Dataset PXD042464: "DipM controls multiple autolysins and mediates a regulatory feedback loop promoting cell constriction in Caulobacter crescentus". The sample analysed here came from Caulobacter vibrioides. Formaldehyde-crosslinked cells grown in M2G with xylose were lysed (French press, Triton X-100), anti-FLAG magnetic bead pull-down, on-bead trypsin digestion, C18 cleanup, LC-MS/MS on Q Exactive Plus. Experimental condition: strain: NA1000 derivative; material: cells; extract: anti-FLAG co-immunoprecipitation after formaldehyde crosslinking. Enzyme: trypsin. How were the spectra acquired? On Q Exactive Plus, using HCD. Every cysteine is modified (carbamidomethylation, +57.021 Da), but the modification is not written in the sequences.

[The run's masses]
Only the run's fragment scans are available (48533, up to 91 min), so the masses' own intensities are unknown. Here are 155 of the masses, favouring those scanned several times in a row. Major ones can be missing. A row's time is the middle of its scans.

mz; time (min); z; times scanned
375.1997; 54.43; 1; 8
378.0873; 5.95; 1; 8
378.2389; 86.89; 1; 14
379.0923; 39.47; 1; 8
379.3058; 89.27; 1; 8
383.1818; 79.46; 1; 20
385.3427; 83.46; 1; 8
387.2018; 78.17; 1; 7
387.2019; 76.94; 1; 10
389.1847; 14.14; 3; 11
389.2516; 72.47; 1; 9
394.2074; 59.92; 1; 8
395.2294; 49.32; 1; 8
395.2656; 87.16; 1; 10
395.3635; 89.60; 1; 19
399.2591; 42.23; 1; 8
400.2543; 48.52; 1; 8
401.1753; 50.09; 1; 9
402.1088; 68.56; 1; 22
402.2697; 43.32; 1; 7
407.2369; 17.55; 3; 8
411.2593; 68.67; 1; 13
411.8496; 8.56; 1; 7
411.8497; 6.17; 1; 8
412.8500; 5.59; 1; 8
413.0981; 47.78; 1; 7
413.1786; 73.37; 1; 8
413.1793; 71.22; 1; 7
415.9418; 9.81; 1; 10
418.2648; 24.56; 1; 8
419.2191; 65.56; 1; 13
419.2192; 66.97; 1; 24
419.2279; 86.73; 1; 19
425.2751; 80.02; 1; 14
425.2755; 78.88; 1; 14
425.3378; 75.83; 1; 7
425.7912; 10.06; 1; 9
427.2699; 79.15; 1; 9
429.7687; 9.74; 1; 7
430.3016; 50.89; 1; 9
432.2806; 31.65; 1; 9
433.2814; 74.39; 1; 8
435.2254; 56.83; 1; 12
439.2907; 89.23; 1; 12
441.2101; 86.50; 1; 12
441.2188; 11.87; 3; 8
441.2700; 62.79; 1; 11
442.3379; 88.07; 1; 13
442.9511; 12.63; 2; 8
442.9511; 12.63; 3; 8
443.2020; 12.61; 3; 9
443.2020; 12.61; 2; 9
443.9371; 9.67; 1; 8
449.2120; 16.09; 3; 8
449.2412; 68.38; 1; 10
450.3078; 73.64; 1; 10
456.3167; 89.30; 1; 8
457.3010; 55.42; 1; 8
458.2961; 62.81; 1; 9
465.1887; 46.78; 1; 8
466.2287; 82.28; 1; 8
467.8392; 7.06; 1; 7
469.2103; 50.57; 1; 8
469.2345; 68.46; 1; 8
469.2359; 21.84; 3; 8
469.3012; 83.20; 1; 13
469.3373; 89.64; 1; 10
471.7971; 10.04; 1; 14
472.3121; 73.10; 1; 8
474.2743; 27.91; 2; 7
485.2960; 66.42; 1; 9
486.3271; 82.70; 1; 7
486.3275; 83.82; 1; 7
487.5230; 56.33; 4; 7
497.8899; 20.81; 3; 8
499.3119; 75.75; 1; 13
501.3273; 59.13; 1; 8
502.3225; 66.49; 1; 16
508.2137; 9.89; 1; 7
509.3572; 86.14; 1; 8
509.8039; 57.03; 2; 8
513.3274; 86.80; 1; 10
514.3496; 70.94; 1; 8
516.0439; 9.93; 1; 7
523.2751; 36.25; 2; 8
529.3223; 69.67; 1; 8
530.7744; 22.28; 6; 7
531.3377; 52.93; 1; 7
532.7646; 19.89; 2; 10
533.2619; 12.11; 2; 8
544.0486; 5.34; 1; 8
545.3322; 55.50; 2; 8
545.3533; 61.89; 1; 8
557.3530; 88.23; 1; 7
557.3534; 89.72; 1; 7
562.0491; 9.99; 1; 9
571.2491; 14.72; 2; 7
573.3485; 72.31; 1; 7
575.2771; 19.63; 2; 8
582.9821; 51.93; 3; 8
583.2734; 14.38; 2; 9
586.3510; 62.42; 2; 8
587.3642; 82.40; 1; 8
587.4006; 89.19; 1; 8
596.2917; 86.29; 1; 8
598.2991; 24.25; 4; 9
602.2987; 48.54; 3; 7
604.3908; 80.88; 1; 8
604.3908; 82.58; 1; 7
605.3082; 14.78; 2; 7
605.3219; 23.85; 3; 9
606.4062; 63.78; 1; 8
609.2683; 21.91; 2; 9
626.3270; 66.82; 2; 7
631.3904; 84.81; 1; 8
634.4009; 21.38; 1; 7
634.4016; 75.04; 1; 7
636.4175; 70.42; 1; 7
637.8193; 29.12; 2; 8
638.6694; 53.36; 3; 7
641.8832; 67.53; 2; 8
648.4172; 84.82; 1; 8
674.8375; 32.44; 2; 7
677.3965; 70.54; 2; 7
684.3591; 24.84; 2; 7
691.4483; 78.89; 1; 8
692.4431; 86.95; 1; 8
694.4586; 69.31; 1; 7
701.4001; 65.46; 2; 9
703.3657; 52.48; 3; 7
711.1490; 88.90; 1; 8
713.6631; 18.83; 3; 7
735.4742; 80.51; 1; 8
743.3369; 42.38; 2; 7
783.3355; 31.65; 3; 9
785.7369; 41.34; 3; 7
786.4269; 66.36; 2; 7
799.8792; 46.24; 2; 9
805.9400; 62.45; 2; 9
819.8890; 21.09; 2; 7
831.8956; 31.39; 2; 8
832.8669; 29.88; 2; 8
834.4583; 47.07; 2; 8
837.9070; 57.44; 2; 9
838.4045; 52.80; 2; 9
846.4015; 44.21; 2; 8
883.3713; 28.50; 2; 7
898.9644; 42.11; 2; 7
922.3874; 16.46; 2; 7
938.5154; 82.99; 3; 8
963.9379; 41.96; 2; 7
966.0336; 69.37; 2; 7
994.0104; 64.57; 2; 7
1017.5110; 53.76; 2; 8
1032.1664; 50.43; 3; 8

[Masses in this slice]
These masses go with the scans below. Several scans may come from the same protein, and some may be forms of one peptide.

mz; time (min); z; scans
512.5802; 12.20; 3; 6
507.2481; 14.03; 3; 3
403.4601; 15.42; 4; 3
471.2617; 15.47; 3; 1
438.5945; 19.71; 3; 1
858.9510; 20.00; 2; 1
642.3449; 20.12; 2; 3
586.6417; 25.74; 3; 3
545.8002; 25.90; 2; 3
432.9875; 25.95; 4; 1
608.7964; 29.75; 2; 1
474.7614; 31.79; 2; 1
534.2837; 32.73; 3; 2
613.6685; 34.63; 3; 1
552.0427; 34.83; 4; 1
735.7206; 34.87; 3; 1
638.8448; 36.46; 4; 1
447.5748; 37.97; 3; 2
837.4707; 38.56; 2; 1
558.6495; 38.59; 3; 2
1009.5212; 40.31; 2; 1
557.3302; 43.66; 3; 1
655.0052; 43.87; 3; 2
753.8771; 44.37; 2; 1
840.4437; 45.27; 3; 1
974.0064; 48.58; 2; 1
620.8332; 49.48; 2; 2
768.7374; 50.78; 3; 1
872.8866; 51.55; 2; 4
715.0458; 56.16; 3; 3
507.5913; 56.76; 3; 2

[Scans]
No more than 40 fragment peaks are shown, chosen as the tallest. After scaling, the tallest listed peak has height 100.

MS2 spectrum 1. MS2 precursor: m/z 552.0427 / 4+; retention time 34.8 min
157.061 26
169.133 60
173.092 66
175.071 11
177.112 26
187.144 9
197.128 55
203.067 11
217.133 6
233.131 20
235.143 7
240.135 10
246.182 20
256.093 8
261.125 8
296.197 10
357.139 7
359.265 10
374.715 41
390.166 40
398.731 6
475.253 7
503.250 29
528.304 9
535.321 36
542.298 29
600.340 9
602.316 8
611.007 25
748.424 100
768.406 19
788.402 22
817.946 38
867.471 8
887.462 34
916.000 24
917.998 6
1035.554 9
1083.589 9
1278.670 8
Best match: TASDPVVEKDKGMVPYEIVK (prob. 99%)
Source protein: Chaperone protein DnaK (dnaK, P20442)
Interpreted peaks:
169.133,internal PV-CO
173.092,b2
175.071,internal SD-CO
197.128,internal PV
203.067,internal SD
246.182,y2
261.125,internal PY
296.197,internal PVV
357.139,b4-H2O
359.265,y3
374.715,y6²⁺
390.166,internal PYE
503.250,internal PYEI
602.316,internal PYEIV
611.007,y16³⁺
748.424,y6
768.406,y13²⁺
817.946,y14²⁺
867.471,y15²⁺
916.000,y16²⁺
1035.554,y9
1278.670,y11

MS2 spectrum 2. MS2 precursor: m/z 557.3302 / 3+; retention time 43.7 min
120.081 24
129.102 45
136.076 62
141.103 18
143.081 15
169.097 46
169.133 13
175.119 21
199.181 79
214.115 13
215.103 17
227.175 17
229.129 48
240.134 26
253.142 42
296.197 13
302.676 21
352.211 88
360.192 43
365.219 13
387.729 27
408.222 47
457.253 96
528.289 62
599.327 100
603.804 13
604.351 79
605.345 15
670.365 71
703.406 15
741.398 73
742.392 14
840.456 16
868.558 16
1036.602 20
Best match: LIPAAPAPVVAAAAPNAR (prob. 99%)
Source protein: Helix-turn-helix DNA-binding protein RodZ (rodZ, A0A0H3C4V7)
Interpreted peaks:
141.103,internal PA-CO
143.081,internal AA
169.097,internal PA
175.119,y1
199.181,a2
227.175,b2
229.129,y4²⁺
240.134,internal PAA
296.197,internal PVV
365.219,internal PAPV
408.222,internal PAAPA
457.253,y4
528.289,y5
599.327,y6
670.365,y7
741.398,y8
840.456,y9
1036.602,y11

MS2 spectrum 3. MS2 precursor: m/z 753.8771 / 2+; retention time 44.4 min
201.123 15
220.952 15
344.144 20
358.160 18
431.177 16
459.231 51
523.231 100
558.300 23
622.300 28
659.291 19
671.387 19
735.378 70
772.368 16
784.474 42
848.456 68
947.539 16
Best match: SDIDEVILVGGM[Oxidation]SR (prob. 90%)
Source protein: Chaperone protein DnaK (dnaK, P20442)
Interpreted peaks:
344.144,internal DID
358.160,internal IDE
431.177,b4
459.231,y5-CH4SO
523.231,y5
558.300,y6-CH4SO
622.300,y6
659.291,b6
671.387,y7-CH4SO
735.378,y7
772.368,b7
784.474,y8-CH4SO
848.456,y8
947.539,y9

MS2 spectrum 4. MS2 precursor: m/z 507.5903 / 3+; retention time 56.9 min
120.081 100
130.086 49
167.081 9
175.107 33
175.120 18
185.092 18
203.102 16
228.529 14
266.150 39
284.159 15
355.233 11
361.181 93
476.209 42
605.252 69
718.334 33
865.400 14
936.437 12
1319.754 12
Best match: TTPSVVAFLEDGER (prob. 99%)
Source protein: Chaperone protein DnaK (dnaK, P20442)
Interpreted peaks:
120.081,Imm-F
175.107,a2
175.120,y1
185.092,b2-H2O
203.102,b2
266.150,internal PSV-H2O
284.159,internal PSV
361.181,y3
476.209,y4
605.252,y5
718.334,y6
865.400,y7
936.437,y8

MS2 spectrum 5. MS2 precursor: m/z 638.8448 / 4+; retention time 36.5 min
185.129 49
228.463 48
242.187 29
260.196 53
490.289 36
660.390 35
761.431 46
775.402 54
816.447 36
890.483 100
Best match: ALAEHGDKVGAAEKTAIETGITELK (prob. 90%)
Source protein: Chaperone protein DnaK (dnaK, P20442)
Interpreted peaks:
185.129,b2
242.187,y2-H2O
260.196,y2
490.289,y4
660.390,y6
761.431,y7
775.402,b16²⁺
816.447,y16²⁺
890.483,y8

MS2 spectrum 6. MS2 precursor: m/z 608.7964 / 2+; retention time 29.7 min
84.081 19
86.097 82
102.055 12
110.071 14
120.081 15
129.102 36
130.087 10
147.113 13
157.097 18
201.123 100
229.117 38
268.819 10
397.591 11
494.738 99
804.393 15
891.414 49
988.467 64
Best match: VEPSDLNWEK (prob. 90%)
Source protein: Penicillin-binding protein 1A (pbpY, A0A0H3C958)
Interpreted peaks:
84.081,Imm-K-NH3
86.097,Imm-L/I
102.055,Imm-E
129.102,y1-H2O
130.087,y1-NH3
147.113,y1
201.123,a2
229.117,b2
494.738,y8²⁺
804.393,y6
891.414,y7
988.467,y8

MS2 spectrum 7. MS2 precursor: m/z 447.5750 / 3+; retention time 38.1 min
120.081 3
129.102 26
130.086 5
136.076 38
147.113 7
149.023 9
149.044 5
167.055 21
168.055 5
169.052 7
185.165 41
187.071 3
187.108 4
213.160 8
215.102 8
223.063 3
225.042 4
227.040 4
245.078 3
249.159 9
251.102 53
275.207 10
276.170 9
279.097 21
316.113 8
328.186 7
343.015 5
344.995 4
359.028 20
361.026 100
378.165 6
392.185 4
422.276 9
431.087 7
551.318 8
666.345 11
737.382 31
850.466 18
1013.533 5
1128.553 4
Best match: IVDYLADEFKK (prob. 99%)
Source protein: Chaperone protein DnaK (dnaK, P20442)
Interpreted peaks:
120.081,Imm-F
129.102,y1-H2O
130.086,y1-NH3
136.076,Imm-Y
147.113,y1
185.165,a2
213.160,b2
275.207,y2
316.113,internal ADE
328.186,b3
378.165,internal VDY
422.276,y3
551.318,y4
666.345,y5
737.382,y6
850.466,y7
1013.533,y8
1128.553,y9

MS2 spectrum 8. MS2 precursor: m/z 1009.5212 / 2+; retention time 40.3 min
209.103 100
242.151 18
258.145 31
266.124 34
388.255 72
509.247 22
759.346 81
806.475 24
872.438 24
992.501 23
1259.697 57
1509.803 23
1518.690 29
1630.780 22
Best match: AHGKDYSPQEVSAFILQK (prob. 90%)
Source protein: Chaperone protein DnaK (dnaK, P20442)
Interpreted peaks:
209.103,b2
242.151,internal LQ
258.145,y2-NH3
266.124,b3
388.255,y3
509.247,b5
759.346,b7
806.475,y7
872.438,b16²⁺
1259.697,y11
1509.803,y13
1630.780,b15

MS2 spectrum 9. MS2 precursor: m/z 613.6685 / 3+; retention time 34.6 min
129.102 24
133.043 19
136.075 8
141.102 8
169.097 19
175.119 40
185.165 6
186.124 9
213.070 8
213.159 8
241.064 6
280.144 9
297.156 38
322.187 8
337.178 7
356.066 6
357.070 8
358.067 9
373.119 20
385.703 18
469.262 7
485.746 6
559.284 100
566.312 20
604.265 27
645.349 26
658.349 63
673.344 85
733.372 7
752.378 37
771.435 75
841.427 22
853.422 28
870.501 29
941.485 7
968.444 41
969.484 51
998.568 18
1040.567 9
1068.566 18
Best match: GRVTAGMPAQVIVPTGER (prob. 90%)
Source protein: Membrane fusion protein (MFP) family protein (rsaE, A0A0H3C6E1)
Interpreted peaks:
141.102,internal PA-CO
169.097,internal PA
175.119,y1
185.165,internal VI-CO
213.159,internal VI
280.144,y5²⁺
297.156,internal PAQ
337.178,b7²⁺
385.703,b8²⁺
559.284,y5
645.349,a7
658.349,y6
673.344,b7
752.378,b8-H2O
771.435,y7
841.427,b9
870.501,y8
969.484,b10
998.568,y9
1040.567,a11
1068.566,b11

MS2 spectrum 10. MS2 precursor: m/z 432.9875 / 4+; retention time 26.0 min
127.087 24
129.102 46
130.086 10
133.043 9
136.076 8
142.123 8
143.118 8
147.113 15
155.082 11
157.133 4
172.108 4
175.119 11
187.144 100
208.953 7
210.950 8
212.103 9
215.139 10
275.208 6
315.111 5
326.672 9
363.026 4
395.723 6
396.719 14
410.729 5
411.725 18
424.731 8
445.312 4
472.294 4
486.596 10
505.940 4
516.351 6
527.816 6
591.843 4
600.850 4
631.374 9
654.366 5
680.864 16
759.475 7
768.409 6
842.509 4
Best match: TIGPCEQALKDAGLKK (prob. 99%)
Source protein: Chaperone protein DnaK (dnaK, P20442)
Interpreted peaks:
127.087,internal GP-CO
129.102,y1-H2O
130.086,y1-NH3
133.043,Imm-C(cam)
147.113,y1
155.082,internal GP
187.144,a2
215.139,b2
275.208,y2
315.111,internal GPC
445.312,y4
472.294,y9²⁺
486.596,y13³⁺
516.351,y5
527.816,y10-NH3²⁺
591.843,y11-H2O²⁺
600.850,y11²⁺
631.374,y6
680.864,y12²⁺
759.475,y7

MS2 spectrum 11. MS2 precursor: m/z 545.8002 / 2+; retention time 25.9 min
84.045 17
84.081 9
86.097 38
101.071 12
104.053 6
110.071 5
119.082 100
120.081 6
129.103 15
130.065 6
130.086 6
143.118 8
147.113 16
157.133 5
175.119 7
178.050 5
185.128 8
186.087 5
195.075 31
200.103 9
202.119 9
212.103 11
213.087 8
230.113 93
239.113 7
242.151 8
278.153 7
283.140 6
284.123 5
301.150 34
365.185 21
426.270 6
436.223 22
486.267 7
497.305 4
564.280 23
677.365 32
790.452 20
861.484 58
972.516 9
Best match: TQALIQASMK (prob. 99%)
Source protein: Chaperone protein DnaK (dnaK, P20442)
Interpreted peaks:
84.045,Imm-Q-NH3
84.081,Imm-K-NH3
86.097,Imm-L/I
101.071,Imm-Q
104.053,Imm-M
129.103,y1-H2O
130.086,y1-NH3
147.113,y1
157.133,internal AL-CO
185.128,internal AL
200.103,internal QA
202.119,a2
212.103,b2-H2O
213.087,b2-NH3
230.113,b2
242.151,internal IQ
278.153,y2
283.140,b3-H2O
284.123,b3-NH3
301.150,b3
365.185,y3
426.270,internal QALI
436.223,y4
486.267,y9-H2O²⁺
564.280,y5
677.365,y6
790.452,y7
861.484,y8
972.516,y9-NH3

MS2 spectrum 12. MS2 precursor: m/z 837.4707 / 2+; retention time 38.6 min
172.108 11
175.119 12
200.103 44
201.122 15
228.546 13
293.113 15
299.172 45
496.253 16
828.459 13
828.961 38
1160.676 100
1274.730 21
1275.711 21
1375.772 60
Best match: QAVTNPTNTLFAIKR (prob. 90%)
Source protein: Chaperone protein DnaK (dnaK, P20442)
Interpreted peaks:
172.108,a2
175.119,y1
200.103,b2
201.122,internal VT
299.172,b3
496.253,b5-H2O
828.459,p-H2O²⁺
828.961,p-NH3²⁺
1160.676,y10
1274.730,y11
1375.772,y12

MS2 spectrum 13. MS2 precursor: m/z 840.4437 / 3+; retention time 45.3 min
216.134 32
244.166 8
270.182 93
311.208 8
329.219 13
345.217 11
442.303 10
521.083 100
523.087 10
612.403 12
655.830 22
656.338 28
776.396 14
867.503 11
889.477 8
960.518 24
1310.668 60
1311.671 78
Best match: SKIIGIDLGTTNSCVAIMDGKTPK (prob. 90%)
Source protein: Chaperone protein DnaK (dnaK, P20442)
Interpreted peaks:
216.134,b2
244.166,y2
311.208,b3-H2O
329.219,b3
345.217,y3
442.303,b4
612.403,b6
776.396,y7
889.477,y8
960.518,y9

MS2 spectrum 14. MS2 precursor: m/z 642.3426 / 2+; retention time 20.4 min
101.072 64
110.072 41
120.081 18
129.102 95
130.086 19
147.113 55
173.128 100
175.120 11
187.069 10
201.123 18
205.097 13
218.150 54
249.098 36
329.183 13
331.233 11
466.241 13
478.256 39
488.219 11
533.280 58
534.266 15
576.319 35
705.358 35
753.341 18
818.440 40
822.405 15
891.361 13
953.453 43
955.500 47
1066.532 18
Best match: TVQHLEGGMLAK (prob. 99%)
Source protein: Membrane fusion protein (MFP) family protein (rsaE, A0A0H3C6E1)
Interpreted peaks:
101.072,Imm-Q
110.072,Imm-H
129.102,y1-H2O
130.086,y1-NH3
147.113,y1
173.128,a2
187.069,internal EG
201.123,b2
218.150,y2
329.183,b3
331.233,y3
466.241,b4
478.256,y9²⁺
533.280,y10-H2O²⁺
576.319,y6
705.358,y7
818.440,y8
822.405,b8
953.453,b9
955.500,y9
1066.532,b10

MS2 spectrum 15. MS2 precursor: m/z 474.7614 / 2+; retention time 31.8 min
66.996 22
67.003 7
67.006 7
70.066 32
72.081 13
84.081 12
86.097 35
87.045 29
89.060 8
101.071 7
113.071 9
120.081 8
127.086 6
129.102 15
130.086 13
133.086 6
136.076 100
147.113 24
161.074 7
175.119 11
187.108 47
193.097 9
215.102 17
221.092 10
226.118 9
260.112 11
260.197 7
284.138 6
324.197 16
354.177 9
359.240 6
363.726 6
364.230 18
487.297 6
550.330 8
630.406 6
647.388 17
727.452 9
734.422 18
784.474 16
Best match: DVSPYVLR (prob. 98%)
Source protein: ABC transporter permease (CCNA_01588, A0A0H3C9T8)
Interpreted peaks:
70.066,Imm-P
72.081,Imm-V
86.097,Imm-L/I
136.076,Imm-Y
175.119,y1
187.108,a2
215.102,b2
324.197,y5²⁺
550.330,y4
647.388,y5
734.422,y6

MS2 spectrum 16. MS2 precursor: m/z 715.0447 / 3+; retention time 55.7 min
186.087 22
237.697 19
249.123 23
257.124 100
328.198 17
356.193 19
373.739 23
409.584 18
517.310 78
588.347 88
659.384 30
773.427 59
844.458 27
Best match: AGQVLFELDPTQANAAAGITR (prob. 90%)
Source protein: Membrane fusion protein (MFP) family protein (rsaE, A0A0H3C6E1)
Interpreted peaks:
186.087,internal GQ
257.124,b3
328.198,a4
356.193,b4
517.310,y5
588.347,y6
659.384,y7
773.427,y8
844.458,y9

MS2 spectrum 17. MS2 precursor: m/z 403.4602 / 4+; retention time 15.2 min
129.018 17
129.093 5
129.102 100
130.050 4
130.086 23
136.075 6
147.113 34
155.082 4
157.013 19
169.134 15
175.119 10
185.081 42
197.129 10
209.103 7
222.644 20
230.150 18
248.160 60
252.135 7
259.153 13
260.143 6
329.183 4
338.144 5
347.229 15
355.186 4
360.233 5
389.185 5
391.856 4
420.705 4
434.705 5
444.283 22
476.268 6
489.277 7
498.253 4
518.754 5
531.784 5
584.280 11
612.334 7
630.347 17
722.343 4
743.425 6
Best match: MKEAAEAHLGEPVTK (prob. 99%)
Source protein: Chaperone protein DnaK (dnaK, P20442)
Interpreted peaks:
129.102,y1-H2O
130.086,y1-NH3
147.113,y1
169.134,internal PV-CO
197.129,internal PV
209.103,internal AH
222.644,y4²⁺
230.150,y2-H2O
248.160,y2
260.143,b2
329.183,internal KEA
338.144,internal EAH
347.229,y3
389.185,b3
434.705,b8²⁺
444.283,y4
476.268,y9²⁺
531.784,y10-H2O²⁺
584.280,b11²⁺
612.334,y6-H2O
630.347,y6
743.425,y7

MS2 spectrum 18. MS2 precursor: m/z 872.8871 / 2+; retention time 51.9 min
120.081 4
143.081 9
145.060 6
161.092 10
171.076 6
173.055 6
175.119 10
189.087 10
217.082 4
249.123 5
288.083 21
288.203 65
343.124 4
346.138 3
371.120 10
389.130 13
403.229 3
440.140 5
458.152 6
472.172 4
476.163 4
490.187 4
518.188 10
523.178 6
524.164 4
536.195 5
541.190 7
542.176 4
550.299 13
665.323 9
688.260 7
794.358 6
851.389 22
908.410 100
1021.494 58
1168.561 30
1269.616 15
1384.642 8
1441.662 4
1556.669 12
Best match: STN[Deamidated]GDTFLGGEDFDLR (prob. 99%)
Source protein: Chaperone protein DnaK (dnaK, P20442)
Interpreted peaks:
120.081,Imm-F
145.060,internal N[Deamidated]G-CO
161.092,a2
171.076,b2-H2O
173.055,internal N[Deamidated]G
175.119,y1
189.087,b2
217.082,internal TN[Deamidated]
249.123,internal TF
288.083,internal N[Deamidated]GD
288.203,y2
343.124,b4-H2O
389.130,internal TN[Deamidated]GD
403.229,y3
458.152,b5-H2O
476.163,b5
550.299,y4
665.323,y5
794.358,y6
851.389,y7
908.410,y8
1021.494,y9
1168.561,y10
1269.616,y11
1384.642,y12
1441.662,y13
1556.669,y14

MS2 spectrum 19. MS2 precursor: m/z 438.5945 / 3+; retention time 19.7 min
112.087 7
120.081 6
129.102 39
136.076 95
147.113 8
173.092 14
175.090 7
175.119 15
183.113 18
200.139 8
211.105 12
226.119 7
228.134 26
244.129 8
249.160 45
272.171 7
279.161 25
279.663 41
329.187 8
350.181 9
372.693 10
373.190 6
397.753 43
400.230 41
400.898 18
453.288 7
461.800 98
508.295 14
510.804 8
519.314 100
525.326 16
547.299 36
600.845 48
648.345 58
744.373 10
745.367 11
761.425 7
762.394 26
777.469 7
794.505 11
Best match: LYDKGLVPRPR (prob. 99%)
Source protein: Membrane fusion protein (MFP) family protein (rsaE, A0A0H3C6E1)
Interpreted peaks:
112.087,Imm-R-NH3
136.076,Imm-Y
175.119,y1
244.129,internal DK
249.160,a2
272.171,y2
397.753,y7²⁺
400.898,y10³⁺
453.288,y8-NH3²⁺
461.800,y8²⁺
508.295,y4-NH3
510.804,y9-NH3²⁺
519.314,y9²⁺
525.326,y4
600.845,y10²⁺
777.469,y7-NH3
794.505,y7

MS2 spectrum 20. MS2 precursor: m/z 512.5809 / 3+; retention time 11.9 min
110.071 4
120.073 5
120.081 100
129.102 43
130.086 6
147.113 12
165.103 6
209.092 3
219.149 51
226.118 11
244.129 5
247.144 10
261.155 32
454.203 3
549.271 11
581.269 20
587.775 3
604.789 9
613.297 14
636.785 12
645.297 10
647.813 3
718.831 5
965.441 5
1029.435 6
Best match: VFQGERPM[Oxidation]AQDNK (prob. 90%)
Source protein: Chaperone protein DnaK (dnaK, P20442)
Interpreted peaks:
120.081,Imm-F
129.102,y1-H2O
130.086,y1-NH3
147.113,y1
219.149,a2
244.129,y2-NH3
247.144,b2
261.155,y2
549.271,y10-CH4SO²⁺
581.269,y10²⁺
613.297,y11-CH4SO²⁺
636.785,y11-NH3²⁺
645.297,y11²⁺
718.831,y12²⁺

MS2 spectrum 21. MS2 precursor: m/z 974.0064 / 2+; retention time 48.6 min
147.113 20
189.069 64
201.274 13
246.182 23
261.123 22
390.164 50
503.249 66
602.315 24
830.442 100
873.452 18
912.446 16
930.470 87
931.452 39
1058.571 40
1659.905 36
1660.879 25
Best match: GMVPYEIVKGPTGDAWVK (prob. 90%)
Source protein: Chaperone protein DnaK (dnaK, P20442)
Interpreted peaks:
147.113,y1
189.069,b2
246.182,y2
261.123,internal PY
390.164,internal PYE
503.249,internal PYEI
602.315,internal PYEIV
830.442,y15²⁺
873.452,y8
930.470,y9
1058.571,y10

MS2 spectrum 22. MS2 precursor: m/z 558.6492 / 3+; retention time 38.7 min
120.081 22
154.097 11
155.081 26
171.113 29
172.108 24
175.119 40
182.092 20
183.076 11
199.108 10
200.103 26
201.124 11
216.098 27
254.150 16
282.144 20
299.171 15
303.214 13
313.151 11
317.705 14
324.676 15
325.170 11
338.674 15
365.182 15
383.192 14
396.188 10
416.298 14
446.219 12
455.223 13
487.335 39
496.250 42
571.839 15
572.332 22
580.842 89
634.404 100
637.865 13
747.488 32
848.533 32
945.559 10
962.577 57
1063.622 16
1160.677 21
Same neutral mass as scan 12, at another charge and at about the same time. The peaks in common include scan 12's b2, b3, y1 and y10.
Best match: QAVTNPTNTLFAIKR (prob. 99%)
Source protein: Chaperone protein DnaK (dnaK, P20442)
Interpreted peaks:
120.081,Imm-F
171.113,internal AV
172.108,a2
175.119,y1
182.092,b2-H2O
183.076,b2-NH3
199.108,internal PT
200.103,b2
201.124,internal VT
216.098,internal TN
282.144,b3-NH3
299.171,b3
303.214,y2
313.151,internal TNP
317.705,y5²⁺
383.192,b4-NH3
416.298,y3
487.335,y4
496.250,b5-H2O
571.839,y10-H2O²⁺
572.332,y10-NH3²⁺
580.842,y10²⁺
634.404,y5
637.865,y11²⁺
747.488,y6
848.533,y7
945.559,y8-NH3
962.577,y8
1063.622,y9
1160.677,y10

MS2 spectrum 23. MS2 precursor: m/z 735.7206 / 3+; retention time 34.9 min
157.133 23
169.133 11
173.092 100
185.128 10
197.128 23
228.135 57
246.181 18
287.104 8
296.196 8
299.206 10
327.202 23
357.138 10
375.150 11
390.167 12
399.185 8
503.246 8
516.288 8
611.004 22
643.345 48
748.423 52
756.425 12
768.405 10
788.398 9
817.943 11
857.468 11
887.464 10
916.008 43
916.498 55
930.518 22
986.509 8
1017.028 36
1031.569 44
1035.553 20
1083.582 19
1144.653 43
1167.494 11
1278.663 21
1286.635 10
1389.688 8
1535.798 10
The same neutral mass as scan 1, at another charge and at about the same time. Recurring here: that scan's b2, y2, y6, y9, y11, y13²⁺, y14²⁺ and y16²⁺.
Best match: TASDPVVEKDKGMVPYEIVK (prob. 90%)
Source protein: Chaperone protein DnaK (dnaK, P20442)
Interpreted peaks:
173.092,b2
246.181,y2
296.196,internal PVV
357.138,b4-H2O
375.150,b4
390.167,internal PYE
399.185,internal SDPV
503.246,internal PYEI
748.423,y6
768.405,y13²⁺
817.943,y14²⁺
916.008,y16²⁺
1017.028,y18²⁺
1035.553,y9
1278.663,y11
1535.798,y13
Further peaks fit a co-eluting peptide: GGLVLTNDEAIIKK, 2+, precursor 735.93. Ions: b3 228.135, b4 327.202, y8 930.518, y9 1031.569, y10 1144.653

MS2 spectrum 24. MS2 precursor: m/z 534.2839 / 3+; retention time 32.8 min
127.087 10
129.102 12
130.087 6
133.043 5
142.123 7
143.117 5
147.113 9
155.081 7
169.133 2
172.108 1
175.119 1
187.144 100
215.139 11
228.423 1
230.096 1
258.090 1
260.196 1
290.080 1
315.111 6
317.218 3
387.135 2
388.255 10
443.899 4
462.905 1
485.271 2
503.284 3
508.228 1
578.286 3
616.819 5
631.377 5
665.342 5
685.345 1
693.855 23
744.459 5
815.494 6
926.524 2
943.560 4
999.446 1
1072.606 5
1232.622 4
Relative to scan 10, this peptide measures about 128.09 Da lighter. Shared peaks include scan 10's b2 and y1. Shifted by that mass, divided by the ion's charge: that scan's y4 to 317.218 (y3 here), y5 to 388.255 (y4 here), y6 to 503.284 (y5 here), y7 to 631.377 (y6 here), y12²⁺ to 616.819 (y11²⁺ here).
Best match: TIGPCEQALKDAGLK (prob. 99%)
Source protein: Chaperone protein DnaK (dnaK, P20442)
Interpreted peaks:
127.087,internal GP-CO
129.102,y1-H2O
130.087,y1-NH3
133.043,Imm-C(cam)
147.113,y1
155.081,internal GP
187.144,a2
215.139,b2
230.096,internal PC-CO
258.090,internal PC
260.196,y2
290.080,internal CE
315.111,internal GPC
317.218,y3
387.135,internal PCE
388.255,y4
443.899,y12³⁺
462.905,y13³⁺
485.271,y5-H2O
503.284,y5
616.819,y11²⁺
631.377,y6
665.342,y12²⁺
685.345,y13-NH3²⁺
693.855,y13²⁺
744.459,y7
815.494,y8
926.524,y9-NH3
943.560,y9
1072.606,y10
1232.622,y11

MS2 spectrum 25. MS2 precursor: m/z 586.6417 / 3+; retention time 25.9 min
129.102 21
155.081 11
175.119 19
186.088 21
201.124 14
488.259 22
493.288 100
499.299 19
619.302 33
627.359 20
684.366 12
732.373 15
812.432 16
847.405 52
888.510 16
Best match: RQTIQGQVDLMNAQR (prob. 99%)
Source protein: Membrane fusion protein (MFP) family protein (rsaE, A0A0H3C6E1)
Interpreted peaks:
175.119,y1
186.088,internal QG
488.259,y4
499.299,b4
619.302,y5
627.359,b5
684.366,b6
732.373,y6
812.432,b7
847.405,y7

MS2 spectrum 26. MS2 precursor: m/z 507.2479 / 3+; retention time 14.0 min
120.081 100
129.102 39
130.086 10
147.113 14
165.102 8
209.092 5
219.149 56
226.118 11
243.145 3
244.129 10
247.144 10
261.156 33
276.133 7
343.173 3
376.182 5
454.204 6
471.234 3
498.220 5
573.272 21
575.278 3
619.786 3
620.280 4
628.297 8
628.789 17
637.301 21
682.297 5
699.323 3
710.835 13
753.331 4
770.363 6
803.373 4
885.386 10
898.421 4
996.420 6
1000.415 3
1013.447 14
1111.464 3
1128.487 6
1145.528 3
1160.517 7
Against scan 20, this peptide measures about 16.00 Da lighter. Shared peaks include that scan's b2, y1 and y2. Shifted by that mass, divided by the ion's charge: that scan's y10²⁺ to 573.272, y11²⁺ to 637.301, y12²⁺ to 710.835.
Best match: VFQGERPMAQDNK (prob. 99%)
Source protein: Chaperone protein DnaK (dnaK, P20442)
Interpreted peaks:
120.081,Imm-F
129.102,y1-H2O
130.086,y1-NH3
147.113,y1
219.149,a2
243.145,y2-H2O
244.129,y2-NH3
247.144,b2
261.156,y2
276.133,internal FQ
343.173,internal GER
376.182,y3
471.234,y8-H2O²⁺
573.272,y10²⁺
575.278,y5
628.297,y11-H2O²⁺
628.789,y11-NH3²⁺
637.301,y11²⁺
710.835,y12²⁺
803.373,y7
1145.528,y10

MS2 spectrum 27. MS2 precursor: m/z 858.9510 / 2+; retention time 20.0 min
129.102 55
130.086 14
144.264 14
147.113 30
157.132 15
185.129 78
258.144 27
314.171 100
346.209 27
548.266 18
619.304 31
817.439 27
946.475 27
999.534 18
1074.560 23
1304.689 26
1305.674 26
Best match: LAEVTEKEVVASDAQK (prob. 99%)
Source protein: Membrane fusion protein (MFP) family protein (rsaE, A0A0H3C6E1)
Interpreted peaks:
129.102,y1-H2O
130.086,y1-NH3
147.113,y1
157.132,a2
185.129,b2
258.144,y2-NH3
314.171,b3
346.209,y3
548.266,y5
619.304,y6
817.439,y8
946.475,y9
999.534,b9

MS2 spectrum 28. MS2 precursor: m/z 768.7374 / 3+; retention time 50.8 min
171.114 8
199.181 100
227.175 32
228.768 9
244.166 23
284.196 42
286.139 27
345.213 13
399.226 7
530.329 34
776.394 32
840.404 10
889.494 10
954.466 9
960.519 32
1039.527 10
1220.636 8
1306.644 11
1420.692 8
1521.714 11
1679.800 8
Compared with scan 13, the neutral mass is about 215.12 Da lighter. Recurring here: that scan's y2, y3, y7, y8 and y9.
Best match: IIGIDLGTTNSCVAIMDGKTPK (prob. 99%)
Source protein: Chaperone protein DnaK (dnaK, P20442)
Interpreted peaks:
171.114,internal IG
199.181,a2
227.175,b2
244.166,y2
284.196,b3
286.139,internal GID
345.213,y3
399.226,internal IGID
530.329,y5
776.394,y7
840.404,y16²⁺
889.494,y8
954.466,y18²⁺
960.519,y9
1039.527,y20²⁺
1306.644,y12
1420.692,y13
1521.714,y14
1679.800,y16

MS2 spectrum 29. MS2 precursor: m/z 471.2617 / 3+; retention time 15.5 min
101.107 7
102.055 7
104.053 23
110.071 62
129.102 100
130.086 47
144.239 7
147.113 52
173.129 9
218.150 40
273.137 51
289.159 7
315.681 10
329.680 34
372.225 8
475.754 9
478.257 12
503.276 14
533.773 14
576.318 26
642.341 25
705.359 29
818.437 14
Relative to scan 14, the neutral mass is about 128.09 Da heavier. Recurring here: scan 14's y1, y2, y6, y7, y8 and y9²⁺.
Best match: KTVQHLEGGMLAK (prob. 99%)
Source protein: Membrane fusion protein (MFP) family protein (rsaE, A0A0H3C6E1)
Interpreted peaks:
101.107,a1
102.055,Imm-E
104.053,Imm-M
110.071,Imm-H
129.102,y1-H2O
130.086,y1-NH3
147.113,y1
218.150,y2
289.159,b5-NH3²⁺
475.754,b9²⁺
478.257,y9²⁺
533.773,y10-NH3²⁺
576.318,y6
642.341,y12²⁺
705.359,y7
818.437,y8

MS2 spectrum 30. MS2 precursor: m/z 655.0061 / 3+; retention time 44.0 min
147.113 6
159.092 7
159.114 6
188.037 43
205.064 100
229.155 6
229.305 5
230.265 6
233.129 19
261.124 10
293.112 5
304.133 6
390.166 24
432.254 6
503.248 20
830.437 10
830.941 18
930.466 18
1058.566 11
Relative to scan 21, this peptide measures about 16.00 Da heavier. The peaks in common include that scan's y1, y9, y10 and y15²⁺. Shifted by that mass: that scan's b2 to 205.064.
Best match: GM[Oxidation]VPYEIVKGPTGDAWVK (prob. 90%)
Source protein: Chaperone protein DnaK (dnaK, P20442)
Interpreted peaks:
147.113,y1
159.092,Imm-W
205.064,b2
229.155,y2-NH3
233.129,internal PY-CO
261.124,internal PY
293.112,internal YE
304.133,b3
390.166,internal PYE
432.254,y3
503.248,internal PYEI
830.437,y15²⁺
830.941,y15²⁺ 13C
930.466,y9
1058.566,y10

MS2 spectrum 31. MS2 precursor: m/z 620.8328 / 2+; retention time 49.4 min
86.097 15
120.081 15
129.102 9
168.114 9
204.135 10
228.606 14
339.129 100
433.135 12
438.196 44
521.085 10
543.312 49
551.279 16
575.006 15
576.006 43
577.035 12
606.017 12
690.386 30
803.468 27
Best match: KIAVYDLGGGTF (prob. 60%)
Source protein: Chaperone protein DnaK (dnaK, P20442), if the peptide is right
Interpreted peaks:
86.097,Imm-L/I
120.081,Imm-F
438.196,y5
551.279,y6
690.386,b6
803.468,b7

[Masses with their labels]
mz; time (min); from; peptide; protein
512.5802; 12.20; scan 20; VFQGERPM[Oxidation]AQDNK; dnaK
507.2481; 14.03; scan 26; VFQGERPMAQDNK; dnaK
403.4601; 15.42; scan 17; MKEAAEAHLGEPVTK; dnaK
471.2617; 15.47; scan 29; KTVQHLEGGMLAK; rsaE
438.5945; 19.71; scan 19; LYDKGLVPRPR; rsaE
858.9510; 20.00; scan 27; LAEVTEKEVVASDAQK; rsaE
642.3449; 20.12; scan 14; TVQHLEGGMLAK; rsaE
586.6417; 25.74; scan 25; RQTIQGQVDLMNAQR; rsaE
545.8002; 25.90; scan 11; TQALIQASMK; dnaK
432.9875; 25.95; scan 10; TIGPCEQALKDAGLKK; dnaK
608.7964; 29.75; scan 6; VEPSDLNWEK; pbpY
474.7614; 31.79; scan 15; DVSPYVLR; ABC transporter permease (A0A0H3C9T8)
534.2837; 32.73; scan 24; TIGPCEQALKDAGLK; dnaK
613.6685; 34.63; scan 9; GRVTAGMPAQVIVPTGER; rsaE
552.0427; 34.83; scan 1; TASDPVVEKDKGMVPYEIVK; dnaK
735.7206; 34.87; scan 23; TASDPVVEKDKGMVPYEIVK; dnaK
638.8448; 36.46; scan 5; ALAEHGDKVGAAEKTAIETGITELK; dnaK
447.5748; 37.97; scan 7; IVDYLADEFKK; dnaK
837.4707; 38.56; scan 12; QAVTNPTNTLFAIKR; dnaK
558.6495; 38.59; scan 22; QAVTNPTNTLFAIKR; dnaK
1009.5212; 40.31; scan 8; AHGKDYSPQEVSAFILQK; dnaK
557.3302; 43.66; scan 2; LIPAAPAPVVAAAAPNAR; rodZ
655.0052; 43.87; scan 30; GM[Oxidation]VPYEIVKGPTGDAWVK; dnaK
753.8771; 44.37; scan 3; SDIDEVILVGGM[Oxidation]SR; dnaK
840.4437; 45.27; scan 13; SKIIGIDLGTTNSCVAIMDGKTPK; dnaK
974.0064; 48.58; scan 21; GMVPYEIVKGPTGDAWVK; dnaK
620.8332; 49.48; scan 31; KIAVYDLGGGTF (uncertain); dnaK, if the peptide is right
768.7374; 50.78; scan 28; IIGIDLGTTNSCVAIMDGKTPK; dnaK
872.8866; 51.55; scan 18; STN[Deamidated]GDTFLGGEDFDLR; dnaK
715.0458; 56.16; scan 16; AGQVLFELDPTQANAAAGITR; rsaE
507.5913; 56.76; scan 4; TTPSVVAFLEDGER; dnaK

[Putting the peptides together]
- Scans 1, 3, 4, 5, 7, 8, 10, 11, 12, 13, 17, 18, 20, 21, 22, 23, 24, 26, 28 and 30: 16 peptides of Chaperone protein DnaK (dnaK, P20442). These scans cover residues 2-25, 35-48, 57-71, 76-137, 215-241, 311-340, 435-447, 544-568 and 583-592 of its 631 residues. Scan 31 may belong here too.
- Scans 9, 14, 16, 19, 25, 27 and 29: 7 peptides of Membrane fusion protein (MFP) family protein (rsaE, A0A0H3C6E1). These scans cover residues 57-69, 80-100, 153-167, 201-211, 269-284 and 398-415 of its 436 residues.